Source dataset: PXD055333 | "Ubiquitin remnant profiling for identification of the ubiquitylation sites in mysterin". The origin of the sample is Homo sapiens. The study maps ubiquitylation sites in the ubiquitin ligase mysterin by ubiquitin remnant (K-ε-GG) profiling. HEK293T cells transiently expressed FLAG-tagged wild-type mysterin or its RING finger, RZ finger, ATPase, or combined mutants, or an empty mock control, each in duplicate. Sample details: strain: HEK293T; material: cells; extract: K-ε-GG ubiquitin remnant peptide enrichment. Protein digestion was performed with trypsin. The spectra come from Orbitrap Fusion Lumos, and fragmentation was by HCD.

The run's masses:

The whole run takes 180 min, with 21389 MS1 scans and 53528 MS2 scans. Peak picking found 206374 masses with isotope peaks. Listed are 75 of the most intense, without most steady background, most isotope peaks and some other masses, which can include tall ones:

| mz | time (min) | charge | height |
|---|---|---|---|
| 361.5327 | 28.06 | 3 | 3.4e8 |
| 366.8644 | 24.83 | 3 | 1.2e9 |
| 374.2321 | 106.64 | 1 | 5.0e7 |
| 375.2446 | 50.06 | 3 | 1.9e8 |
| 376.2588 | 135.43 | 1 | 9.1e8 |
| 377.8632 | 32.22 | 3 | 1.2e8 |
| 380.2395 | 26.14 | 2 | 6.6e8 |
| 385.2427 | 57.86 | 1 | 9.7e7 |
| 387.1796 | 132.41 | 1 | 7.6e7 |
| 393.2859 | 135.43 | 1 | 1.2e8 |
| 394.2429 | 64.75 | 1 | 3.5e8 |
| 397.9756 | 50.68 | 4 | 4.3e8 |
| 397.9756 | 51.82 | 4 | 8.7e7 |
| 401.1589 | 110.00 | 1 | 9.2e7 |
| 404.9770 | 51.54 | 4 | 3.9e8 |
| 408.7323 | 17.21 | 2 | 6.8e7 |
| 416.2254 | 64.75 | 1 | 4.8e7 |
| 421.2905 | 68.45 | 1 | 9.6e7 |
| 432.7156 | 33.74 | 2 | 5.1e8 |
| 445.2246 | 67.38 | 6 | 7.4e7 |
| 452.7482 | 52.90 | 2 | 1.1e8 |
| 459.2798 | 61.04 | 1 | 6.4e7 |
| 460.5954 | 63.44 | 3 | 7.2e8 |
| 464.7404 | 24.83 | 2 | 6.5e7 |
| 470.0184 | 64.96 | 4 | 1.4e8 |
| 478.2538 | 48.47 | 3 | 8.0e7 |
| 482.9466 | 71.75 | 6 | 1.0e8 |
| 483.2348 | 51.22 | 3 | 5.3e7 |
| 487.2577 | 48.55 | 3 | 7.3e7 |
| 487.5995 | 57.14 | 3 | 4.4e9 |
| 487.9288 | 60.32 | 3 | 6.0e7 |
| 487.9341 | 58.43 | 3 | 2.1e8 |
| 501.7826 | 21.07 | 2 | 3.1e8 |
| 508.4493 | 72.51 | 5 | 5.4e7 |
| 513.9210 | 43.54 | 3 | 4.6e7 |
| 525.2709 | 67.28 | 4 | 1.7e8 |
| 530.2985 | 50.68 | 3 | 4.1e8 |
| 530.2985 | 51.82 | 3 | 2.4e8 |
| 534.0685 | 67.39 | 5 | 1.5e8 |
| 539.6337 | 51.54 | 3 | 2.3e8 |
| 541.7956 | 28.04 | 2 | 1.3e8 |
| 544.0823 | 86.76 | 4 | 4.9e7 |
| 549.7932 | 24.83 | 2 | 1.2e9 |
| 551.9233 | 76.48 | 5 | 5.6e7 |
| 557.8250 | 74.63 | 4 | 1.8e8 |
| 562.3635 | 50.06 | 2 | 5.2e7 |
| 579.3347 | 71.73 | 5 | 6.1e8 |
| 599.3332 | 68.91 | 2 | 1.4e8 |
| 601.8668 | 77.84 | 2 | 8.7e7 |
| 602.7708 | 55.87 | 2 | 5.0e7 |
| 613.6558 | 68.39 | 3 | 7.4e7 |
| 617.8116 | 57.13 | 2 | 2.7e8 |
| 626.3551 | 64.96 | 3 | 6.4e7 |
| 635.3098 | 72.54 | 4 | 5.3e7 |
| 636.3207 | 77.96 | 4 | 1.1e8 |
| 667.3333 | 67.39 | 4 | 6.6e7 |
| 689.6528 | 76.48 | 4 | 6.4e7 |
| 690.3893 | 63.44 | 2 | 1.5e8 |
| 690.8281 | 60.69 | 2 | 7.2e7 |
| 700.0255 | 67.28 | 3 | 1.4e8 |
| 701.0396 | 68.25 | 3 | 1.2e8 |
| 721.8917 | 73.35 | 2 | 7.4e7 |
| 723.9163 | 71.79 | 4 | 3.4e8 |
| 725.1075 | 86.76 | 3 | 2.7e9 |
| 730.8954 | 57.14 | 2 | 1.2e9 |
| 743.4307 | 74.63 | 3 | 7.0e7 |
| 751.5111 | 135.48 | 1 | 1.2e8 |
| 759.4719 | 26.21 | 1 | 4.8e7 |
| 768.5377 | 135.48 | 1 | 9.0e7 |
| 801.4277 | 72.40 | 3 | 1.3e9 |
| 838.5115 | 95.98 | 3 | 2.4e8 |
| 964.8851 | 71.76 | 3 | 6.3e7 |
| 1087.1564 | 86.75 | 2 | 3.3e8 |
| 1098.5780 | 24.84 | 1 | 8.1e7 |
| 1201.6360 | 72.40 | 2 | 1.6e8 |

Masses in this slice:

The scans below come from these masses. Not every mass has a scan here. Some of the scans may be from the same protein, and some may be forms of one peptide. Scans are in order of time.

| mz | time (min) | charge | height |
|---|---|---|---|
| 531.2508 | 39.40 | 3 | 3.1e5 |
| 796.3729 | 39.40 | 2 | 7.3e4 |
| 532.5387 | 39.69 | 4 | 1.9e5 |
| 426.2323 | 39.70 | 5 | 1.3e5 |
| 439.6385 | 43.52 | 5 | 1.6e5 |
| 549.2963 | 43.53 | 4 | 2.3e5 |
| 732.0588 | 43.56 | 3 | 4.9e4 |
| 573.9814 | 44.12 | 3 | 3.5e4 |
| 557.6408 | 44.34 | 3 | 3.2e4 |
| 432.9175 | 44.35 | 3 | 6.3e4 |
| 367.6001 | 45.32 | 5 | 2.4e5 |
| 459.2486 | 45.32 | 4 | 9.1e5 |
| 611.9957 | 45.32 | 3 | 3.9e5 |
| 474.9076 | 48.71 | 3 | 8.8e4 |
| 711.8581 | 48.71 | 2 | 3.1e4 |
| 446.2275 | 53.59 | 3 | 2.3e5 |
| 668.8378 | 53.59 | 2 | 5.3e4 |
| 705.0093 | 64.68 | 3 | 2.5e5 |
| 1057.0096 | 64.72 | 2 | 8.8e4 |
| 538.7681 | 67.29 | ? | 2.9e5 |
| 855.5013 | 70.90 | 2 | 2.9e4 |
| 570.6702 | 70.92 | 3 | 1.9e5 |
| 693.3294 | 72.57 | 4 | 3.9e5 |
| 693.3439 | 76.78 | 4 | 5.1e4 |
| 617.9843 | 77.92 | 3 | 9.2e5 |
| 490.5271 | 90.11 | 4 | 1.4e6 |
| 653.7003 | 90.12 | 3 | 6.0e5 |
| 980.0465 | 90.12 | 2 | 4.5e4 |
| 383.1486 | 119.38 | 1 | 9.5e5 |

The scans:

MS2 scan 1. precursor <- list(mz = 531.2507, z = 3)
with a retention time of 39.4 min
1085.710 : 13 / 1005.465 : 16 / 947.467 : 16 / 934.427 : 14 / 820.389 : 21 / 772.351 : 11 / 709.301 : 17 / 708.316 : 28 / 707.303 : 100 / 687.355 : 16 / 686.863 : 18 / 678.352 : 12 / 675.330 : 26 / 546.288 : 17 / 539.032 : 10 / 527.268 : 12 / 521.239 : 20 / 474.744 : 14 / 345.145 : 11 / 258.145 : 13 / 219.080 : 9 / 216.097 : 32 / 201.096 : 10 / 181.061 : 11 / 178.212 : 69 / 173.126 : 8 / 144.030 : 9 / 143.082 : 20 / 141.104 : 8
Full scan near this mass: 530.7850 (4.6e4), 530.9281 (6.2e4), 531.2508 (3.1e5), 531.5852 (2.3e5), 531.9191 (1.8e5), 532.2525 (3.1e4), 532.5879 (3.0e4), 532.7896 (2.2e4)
Peptide: SQEK[+114.0429]ANLGENMEK
How sure: 0.99
Explained peaks:
| m/z | ion |
|---|---|
| 216.097 | b(2) |
| 258.145 | y(2)-H2O |
| 345.145 | b(3) |
| 521.239 | y(4) |
| 707.303 | y(6) |
| 772.351 | b(6) |
| 820.389 | y(7) |
| 934.427 | y(8) |
| 1005.465 | y(9) |

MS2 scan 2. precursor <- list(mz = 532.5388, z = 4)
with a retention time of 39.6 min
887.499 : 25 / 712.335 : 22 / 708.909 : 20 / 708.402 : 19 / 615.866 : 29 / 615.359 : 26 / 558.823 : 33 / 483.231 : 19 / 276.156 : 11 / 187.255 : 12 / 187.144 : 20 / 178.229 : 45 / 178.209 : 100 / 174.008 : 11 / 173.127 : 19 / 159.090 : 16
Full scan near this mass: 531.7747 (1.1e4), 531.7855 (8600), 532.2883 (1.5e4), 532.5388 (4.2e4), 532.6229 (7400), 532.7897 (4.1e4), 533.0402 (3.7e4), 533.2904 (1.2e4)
Peptide: RNPDTQWITKPVHK[+114.0429]HR
How sure: 0.85
Explained peaks:
| m/z | ion |
|---|---|
| 159.090 | imm W |
| 483.231 | b(4) |
| 558.823 | y(8)++ |
| 615.359 | y(9)++ |
| 615.866 | y(9)++ iso1 |
| 708.402 | y(10)++ |
| 708.909 | y(10)++ iso1 |
| 712.335 | b(6) |
| 887.499 | y(6) |

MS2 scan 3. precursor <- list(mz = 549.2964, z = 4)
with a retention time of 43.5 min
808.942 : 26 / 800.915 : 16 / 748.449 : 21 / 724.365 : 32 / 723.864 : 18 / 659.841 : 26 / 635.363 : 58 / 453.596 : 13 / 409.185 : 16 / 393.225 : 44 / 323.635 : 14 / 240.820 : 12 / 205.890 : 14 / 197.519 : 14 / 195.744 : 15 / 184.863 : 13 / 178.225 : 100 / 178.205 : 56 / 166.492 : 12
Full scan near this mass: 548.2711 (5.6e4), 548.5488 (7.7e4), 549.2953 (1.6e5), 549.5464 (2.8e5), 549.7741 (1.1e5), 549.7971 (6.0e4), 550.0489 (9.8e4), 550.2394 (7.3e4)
Peptide: GATYGKPVHHGVNQLK[+114.0429]FAR
How sure: 0.90
Explained peaks:
| m/z | ion |
|---|---|
| 393.225 | y(3) |
| 635.363 | y(4) |
| 659.841 | b(13)++ |
| 723.864 | b(14)++ |
| 748.449 | y(5) |
| 808.942 | y(13)++ |

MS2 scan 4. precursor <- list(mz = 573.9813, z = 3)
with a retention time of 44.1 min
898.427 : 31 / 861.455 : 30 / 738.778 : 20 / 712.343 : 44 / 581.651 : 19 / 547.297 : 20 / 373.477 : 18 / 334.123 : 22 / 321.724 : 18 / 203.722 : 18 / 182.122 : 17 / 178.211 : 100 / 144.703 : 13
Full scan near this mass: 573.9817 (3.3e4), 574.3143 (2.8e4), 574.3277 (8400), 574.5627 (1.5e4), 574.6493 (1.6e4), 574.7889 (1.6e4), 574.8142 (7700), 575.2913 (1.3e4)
Peptide: RNPDTQWITKPVHK
How sure: 0.60
Explained peaks:
| m/z | ion |
|---|---|
| 712.343 | b(6) |
| 898.427 | b(7) |

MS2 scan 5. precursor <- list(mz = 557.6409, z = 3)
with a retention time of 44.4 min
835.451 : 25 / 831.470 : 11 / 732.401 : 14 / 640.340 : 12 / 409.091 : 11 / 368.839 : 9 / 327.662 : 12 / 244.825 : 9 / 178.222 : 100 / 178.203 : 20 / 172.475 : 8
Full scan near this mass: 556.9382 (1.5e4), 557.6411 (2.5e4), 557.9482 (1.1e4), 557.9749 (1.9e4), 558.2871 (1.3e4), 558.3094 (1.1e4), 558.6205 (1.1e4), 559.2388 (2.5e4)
Peptide: ATK[+114.0429]PQPVNTSSVTVK
How sure: 0.60
Explained peaks:
| m/z | ion |
|---|---|
| 640.340 | b(5) |
| 835.451 | y(8) |

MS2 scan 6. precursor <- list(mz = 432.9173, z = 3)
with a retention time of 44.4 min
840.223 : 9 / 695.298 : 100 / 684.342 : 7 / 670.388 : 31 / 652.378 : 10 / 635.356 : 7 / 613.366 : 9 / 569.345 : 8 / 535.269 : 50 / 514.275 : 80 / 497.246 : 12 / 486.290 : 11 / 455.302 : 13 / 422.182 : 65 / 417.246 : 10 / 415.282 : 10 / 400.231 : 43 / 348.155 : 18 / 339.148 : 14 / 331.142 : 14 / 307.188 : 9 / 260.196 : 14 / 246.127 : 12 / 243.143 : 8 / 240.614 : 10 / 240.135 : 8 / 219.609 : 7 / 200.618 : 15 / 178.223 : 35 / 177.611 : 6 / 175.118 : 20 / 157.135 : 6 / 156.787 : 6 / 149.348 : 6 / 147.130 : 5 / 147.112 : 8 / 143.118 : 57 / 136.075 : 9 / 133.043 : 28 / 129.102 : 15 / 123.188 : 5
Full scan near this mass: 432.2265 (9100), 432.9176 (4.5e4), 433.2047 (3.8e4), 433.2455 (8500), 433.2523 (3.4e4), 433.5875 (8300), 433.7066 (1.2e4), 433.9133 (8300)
Peptide: K[+114.0429]LVNTINPGAR
How sure: 0.99
Explained peaks:
| m/z | ion |
|---|---|
| 175.118 | y(1) |
| 200.618 | y(4)++ |
| 400.231 | y(4) |
| 455.302 | b(3) |
| 497.246 | y(5)-NH3 |
| 514.275 | y(5) |
| 569.345 | b(4) |
| 652.378 | b(5)-H2O |
| 670.388 | b(5) |

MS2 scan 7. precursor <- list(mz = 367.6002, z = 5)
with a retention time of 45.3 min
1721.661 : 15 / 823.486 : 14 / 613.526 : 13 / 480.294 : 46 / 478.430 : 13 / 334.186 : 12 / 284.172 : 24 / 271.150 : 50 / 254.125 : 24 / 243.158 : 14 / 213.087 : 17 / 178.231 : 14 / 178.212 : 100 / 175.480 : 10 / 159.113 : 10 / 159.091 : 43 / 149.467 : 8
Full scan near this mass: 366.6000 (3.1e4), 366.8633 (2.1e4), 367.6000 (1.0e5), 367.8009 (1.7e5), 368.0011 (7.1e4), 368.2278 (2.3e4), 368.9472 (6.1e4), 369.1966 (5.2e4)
Peptide: RNPDTQWITK[+114.0429]PVHK
How sure: 0.90
Explained peaks:
| m/z | ion |
|---|---|
| 159.091 | imm W |
| 213.087 | PD internal |
| 243.158 | a(2) |
| 254.125 | b(2)-NH3 |
| 271.150 | b(2) |
| 284.172 | y(2) |
| 334.186 | PVH internal |
| 480.294 | y(4) |
| 823.486 | y(6) |

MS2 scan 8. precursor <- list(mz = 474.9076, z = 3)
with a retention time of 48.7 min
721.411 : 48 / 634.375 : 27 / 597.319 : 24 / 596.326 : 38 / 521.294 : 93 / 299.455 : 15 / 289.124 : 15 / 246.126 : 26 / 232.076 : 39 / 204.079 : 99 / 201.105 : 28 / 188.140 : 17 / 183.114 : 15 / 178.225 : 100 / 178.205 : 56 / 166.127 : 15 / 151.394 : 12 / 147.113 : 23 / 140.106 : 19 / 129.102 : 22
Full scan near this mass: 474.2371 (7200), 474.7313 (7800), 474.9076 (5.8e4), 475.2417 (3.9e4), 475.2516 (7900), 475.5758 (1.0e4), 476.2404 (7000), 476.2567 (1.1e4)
Peptide: C[+57.0215]APMK[+114.0429]SISSSLK
How sure: 0.90
Explained peaks:
| m/z | ion |
|---|---|
| 129.102 | y(1)-H2O |
| 147.113 | y(1) |
| 204.079 | a(2) |
| 232.076 | b(2) |
| 521.294 | y(5) |
| 596.326 | y(10)++ |
| 634.375 | y(6) |
| 721.411 | y(7) |

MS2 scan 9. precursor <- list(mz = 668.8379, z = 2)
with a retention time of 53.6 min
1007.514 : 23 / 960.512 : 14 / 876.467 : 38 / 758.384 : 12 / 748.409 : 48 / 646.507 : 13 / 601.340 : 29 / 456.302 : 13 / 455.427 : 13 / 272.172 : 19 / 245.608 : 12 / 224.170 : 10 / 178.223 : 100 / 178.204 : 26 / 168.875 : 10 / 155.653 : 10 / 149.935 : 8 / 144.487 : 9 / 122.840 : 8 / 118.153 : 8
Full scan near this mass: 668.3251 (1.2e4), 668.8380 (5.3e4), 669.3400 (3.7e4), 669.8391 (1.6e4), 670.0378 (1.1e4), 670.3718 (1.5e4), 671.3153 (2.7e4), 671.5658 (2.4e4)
Peptide: ESLMQFSK[+114.0429]PR
How sure: 0.99
Explained peaks:
| m/z | ion |
|---|---|
| 272.172 | y(2) |
| 601.340 | y(4) |
| 748.409 | y(5) |
| 876.467 | y(6) |
| 1007.514 | y(7) |

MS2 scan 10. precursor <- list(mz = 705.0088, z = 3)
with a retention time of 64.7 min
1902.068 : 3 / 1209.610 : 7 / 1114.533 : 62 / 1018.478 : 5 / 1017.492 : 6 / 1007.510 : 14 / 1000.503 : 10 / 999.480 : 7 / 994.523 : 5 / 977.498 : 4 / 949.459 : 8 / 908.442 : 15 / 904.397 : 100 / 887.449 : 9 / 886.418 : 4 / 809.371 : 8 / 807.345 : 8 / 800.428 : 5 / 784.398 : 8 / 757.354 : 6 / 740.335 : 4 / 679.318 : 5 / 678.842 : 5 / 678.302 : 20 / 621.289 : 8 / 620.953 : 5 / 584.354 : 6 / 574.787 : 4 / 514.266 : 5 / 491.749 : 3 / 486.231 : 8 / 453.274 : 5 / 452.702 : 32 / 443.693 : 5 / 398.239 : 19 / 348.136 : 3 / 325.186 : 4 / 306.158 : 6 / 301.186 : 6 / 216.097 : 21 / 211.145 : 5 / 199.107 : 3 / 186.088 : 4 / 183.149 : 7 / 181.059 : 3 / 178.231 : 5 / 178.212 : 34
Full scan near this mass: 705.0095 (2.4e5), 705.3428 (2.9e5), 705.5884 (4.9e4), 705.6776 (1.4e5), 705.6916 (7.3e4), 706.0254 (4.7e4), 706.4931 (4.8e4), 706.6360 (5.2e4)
Peptide: SQGQLNEK[+114.0429]PLPEGWEMR
How sure: 0.99
Explained peaks:
| m/z | ion |
|---|---|
| 183.149 | PL-CO internal |
| 186.088 | QG internal |
| 211.145 | PL internal |
| 216.097 | b(2) |
| 306.158 | y(2) |
| 443.693 | y(7)-H2O++ |
| 452.702 | y(7)++ |
| 486.231 | NEK[+114.0429] internal |
| 514.266 | b(5) |
| 621.289 | y(4) |
| 678.302 | y(5) |
| 678.842 | y(10)++ |
| 740.335 | b(7)-NH3 |
| 757.354 | b(7) |
| 807.345 | y(6) |
| 904.397 | y(7) |
| 949.459 | y(15)++ |
| 999.480 | b(8) |
| 1017.492 | y(8) |
| 1114.533 | y(9) |
| 1209.610 | b(10) |

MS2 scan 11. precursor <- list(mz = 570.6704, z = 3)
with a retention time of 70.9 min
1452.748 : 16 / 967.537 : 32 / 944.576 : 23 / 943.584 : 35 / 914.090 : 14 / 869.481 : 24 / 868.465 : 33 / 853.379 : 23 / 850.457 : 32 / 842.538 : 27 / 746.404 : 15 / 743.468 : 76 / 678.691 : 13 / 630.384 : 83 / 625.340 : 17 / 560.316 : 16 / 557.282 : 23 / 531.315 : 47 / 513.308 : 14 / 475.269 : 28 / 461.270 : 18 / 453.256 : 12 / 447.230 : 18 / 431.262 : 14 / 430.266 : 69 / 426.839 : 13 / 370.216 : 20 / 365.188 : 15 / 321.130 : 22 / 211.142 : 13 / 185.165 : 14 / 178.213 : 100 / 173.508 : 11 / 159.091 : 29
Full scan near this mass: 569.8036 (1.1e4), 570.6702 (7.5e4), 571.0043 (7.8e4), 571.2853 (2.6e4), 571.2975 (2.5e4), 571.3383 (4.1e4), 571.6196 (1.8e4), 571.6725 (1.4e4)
Peptide: WK[+114.0429]QPLTVIVTPVSK
How sure: 0.99
Explained peaks:
| m/z | ion |
|---|---|
| 159.091 | imm W |
| 211.142 | PL internal |
| 430.266 | y(4) |
| 475.269 | b(7)-H2O++ |
| 513.308 | y(5)-H2O |
| 531.315 | y(5) |
| 557.282 | b(3) |
| 630.384 | y(6) |
| 743.468 | y(7) |
| 842.538 | y(8) |
| 850.457 | b(6)-H2O |
| 868.465 | b(6) |
| 943.584 | y(9) |
| 967.537 | b(7) |

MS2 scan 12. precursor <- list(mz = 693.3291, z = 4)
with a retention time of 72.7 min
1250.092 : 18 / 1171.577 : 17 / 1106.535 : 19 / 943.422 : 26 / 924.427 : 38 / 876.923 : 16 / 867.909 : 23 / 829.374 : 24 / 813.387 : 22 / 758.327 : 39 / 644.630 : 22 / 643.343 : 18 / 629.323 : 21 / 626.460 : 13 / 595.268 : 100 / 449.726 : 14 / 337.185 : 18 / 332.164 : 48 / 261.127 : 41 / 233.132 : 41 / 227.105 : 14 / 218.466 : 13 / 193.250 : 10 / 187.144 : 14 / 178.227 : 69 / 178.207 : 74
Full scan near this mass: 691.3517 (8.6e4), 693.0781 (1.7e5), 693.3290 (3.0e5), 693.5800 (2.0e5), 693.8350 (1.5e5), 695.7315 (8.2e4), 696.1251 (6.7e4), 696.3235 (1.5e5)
Peptide: M[+15.9949]IAPEGSLVFHEK[+114.0429]AWNAYPYC[+57.0215]R via the M+1 peak
How sure: 0.90
Explained peaks:
| m/z | ion |
|---|---|
| 227.105 | PE internal |
| 233.132 | a(2) |
| 261.127 | b(2) |
| 332.164 | b(3) |
| 595.268 | y(4) |
| 758.327 | y(5) |
| 813.387 | y(19)+++ |
| 829.374 | y(6) |
| 943.422 | y(7) |
| 1106.535 | y(17)++ |

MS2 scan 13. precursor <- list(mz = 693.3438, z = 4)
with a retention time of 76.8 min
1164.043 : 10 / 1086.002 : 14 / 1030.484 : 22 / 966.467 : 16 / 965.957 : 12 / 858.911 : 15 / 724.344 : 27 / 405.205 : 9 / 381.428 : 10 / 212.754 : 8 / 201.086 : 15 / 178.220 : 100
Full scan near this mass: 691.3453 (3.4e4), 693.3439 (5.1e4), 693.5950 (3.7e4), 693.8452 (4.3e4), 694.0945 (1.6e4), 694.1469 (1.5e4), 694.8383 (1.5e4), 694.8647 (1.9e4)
Peptide: EALLGVQEDVDEYVK[+114.0429]LGHEEQQK
How sure: 0.50
Runners-up: EALLGVQEDVDEYVKLGHEEQQK[+114.0429] [0.10]
Explained peaks for the first candidate:
| m/z | ion |
|---|---|
| 201.086 | b(2) |
| 858.911 | y(13)++ |
| 965.957 | y(15)++ |
| 1030.484 | y(16)++ |
| 1086.002 | y(17)-NH3++ |
| 1164.043 | y(19)-NH3++ |

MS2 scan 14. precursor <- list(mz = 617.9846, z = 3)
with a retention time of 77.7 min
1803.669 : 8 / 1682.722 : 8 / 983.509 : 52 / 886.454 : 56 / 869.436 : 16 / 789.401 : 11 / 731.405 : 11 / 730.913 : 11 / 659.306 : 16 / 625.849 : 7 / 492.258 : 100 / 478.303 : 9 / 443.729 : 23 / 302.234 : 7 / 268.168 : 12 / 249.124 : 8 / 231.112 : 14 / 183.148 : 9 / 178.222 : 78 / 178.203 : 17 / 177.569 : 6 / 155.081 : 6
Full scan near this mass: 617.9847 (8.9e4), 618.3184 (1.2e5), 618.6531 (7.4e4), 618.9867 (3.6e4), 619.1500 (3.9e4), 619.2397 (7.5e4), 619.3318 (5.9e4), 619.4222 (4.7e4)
Peptide: EFDPLGPLPPGWEK[+114.0429]R
How sure: 0.90
Explained peaks:
| m/z | ion |
|---|---|
| 155.081 | GP internal |
| 249.124 | a(2) |
| 268.168 | PLG internal |
| 443.729 | y(6)++ |
| 478.303 | PLGPL internal |
| 492.258 | y(7)++ |
| 659.306 | b(6) |
| 730.913 | y(12)++ |
| 789.401 | y(5) |
| 869.436 | b(8) |
| 886.454 | y(6) |
| 983.509 | y(7) |

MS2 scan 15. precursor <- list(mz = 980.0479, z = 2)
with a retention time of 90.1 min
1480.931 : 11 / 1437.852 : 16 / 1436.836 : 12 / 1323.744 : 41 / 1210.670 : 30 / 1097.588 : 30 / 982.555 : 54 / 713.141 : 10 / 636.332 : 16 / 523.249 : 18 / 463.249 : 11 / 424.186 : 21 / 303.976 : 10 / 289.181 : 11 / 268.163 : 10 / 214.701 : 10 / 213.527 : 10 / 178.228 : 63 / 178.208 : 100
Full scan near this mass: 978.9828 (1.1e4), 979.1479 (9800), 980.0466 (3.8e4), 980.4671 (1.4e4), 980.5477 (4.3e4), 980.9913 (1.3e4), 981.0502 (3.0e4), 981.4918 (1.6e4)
Peptide: FFEVILIDPFHK[+114.0429]AIR
How sure: 0.90
Explained peaks:
| m/z | ion |
|---|---|
| 424.186 | b(3) |
| 523.249 | b(4) |
| 636.332 | b(5) |
| 982.555 | y(7) |
| 1097.588 | y(8) |
| 1210.670 | y(9) |
| 1323.744 | y(10) |
| 1436.836 | y(11) |

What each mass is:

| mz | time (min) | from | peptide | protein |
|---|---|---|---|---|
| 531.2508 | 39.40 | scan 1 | SQEK[+114.0429]ANLGENMEK | CKAP2 |
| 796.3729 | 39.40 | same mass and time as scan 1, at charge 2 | SQEK[+114.0429]ANLGENMEK | CKAP2 |
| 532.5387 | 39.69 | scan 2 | RNPDTQWITKPVHK[+114.0429]HR | RPL15 |
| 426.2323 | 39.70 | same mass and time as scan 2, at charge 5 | RNPDTQWITKPVHK[+114.0429]HR | RPL15 |
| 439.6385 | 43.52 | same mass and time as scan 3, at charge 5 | GATYGKPVHHGVNQLK[+114.0429]FAR | RPL15 |
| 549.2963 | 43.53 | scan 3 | GATYGKPVHHGVNQLK[+114.0429]FAR | RPL15 |
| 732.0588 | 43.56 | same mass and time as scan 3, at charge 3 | GATYGKPVHHGVNQLK[+114.0429]FAR | RPL15 |
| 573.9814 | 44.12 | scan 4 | RNPDTQWITKPVHK (uncertain) | RPL15, if the peptide is right |
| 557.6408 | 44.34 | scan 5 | ATK[+114.0429]PQPVNTSSVTVK (uncertain) | CKAP2, if the peptide is right |
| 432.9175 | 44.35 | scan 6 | K[+114.0429]LVNTINPGAR | UPF1 |
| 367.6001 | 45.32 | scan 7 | RNPDTQWITK[+114.0429]PVHK | RPL15 |
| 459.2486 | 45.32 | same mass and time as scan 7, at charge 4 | RNPDTQWITK[+114.0429]PVHK | RPL15 |
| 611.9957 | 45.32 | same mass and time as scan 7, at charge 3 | RNPDTQWITK[+114.0429]PVHK | RPL15 |
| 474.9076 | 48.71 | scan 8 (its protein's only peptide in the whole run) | C[+57.0215]APMK[+114.0429]SISSSLK | TMEM184B (rests on one peptide) |
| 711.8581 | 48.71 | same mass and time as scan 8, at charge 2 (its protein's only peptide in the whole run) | C[+57.0215]APMK[+114.0429]SISSSLK | TMEM184B (rests on one peptide) |
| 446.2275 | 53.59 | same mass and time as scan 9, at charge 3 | ESLMQFSK[+114.0429]PR | UPF1 |
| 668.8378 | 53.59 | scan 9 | ESLMQFSK[+114.0429]PR | UPF1 |
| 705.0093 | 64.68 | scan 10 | SQGQLNEK[+114.0429]PLPEGWEMR | ITCH |
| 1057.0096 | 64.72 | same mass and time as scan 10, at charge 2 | SQGQLNEK[+114.0429]PLPEGWEMR | ITCH |
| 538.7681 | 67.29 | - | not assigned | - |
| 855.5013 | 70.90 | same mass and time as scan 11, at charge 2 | WK[+114.0429]QPLTVIVTPVSK | ITCH |
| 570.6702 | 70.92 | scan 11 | WK[+114.0429]QPLTVIVTPVSK | ITCH |
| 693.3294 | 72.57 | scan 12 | M[+15.9949]IAPEGSLVFHEK[+114.0429]AWNAYPYC[+57.0215]R via the M+1 peak | PITPNB |
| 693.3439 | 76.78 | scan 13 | EALLGVQEDVDEYVK[+114.0429]LGHEEQQK (uncertain) | RCN2, if the peptide is right |
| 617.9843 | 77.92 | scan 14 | EFDPLGPLPPGWEK[+114.0429]R | ITCH |
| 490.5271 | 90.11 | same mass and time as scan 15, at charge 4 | FFEVILIDPFHK[+114.0429]AIR | RPL15 |
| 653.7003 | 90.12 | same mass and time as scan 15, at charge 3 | FFEVILIDPFHK[+114.0429]AIR | RPL15 |
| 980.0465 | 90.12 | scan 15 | FFEVILIDPFHK[+114.0429]AIR | RPL15 |
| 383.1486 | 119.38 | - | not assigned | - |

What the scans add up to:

- Scans 2, 3, 7 and 15: 4 peptides of Large ribosomal subunit protein eL15 (RPL15, P61313). These scans cover residues 78-96 and 129-159 of its 204 residues. Scan 4 may belong here too.
- Scans 6 and 9: 2 peptides of Regulator of nonsense transcripts 1 (UPF1, Q92900). These scans cover residues 919-939 of its 1129 residues.
- Scans 10, 11 and 14: 3 peptides of E3 ubiquitin-protein ligase Itchy homolog (ITCH, Q96J02). These scans cover residues 65-78, 433-447 and 471-487 of its 903 residues.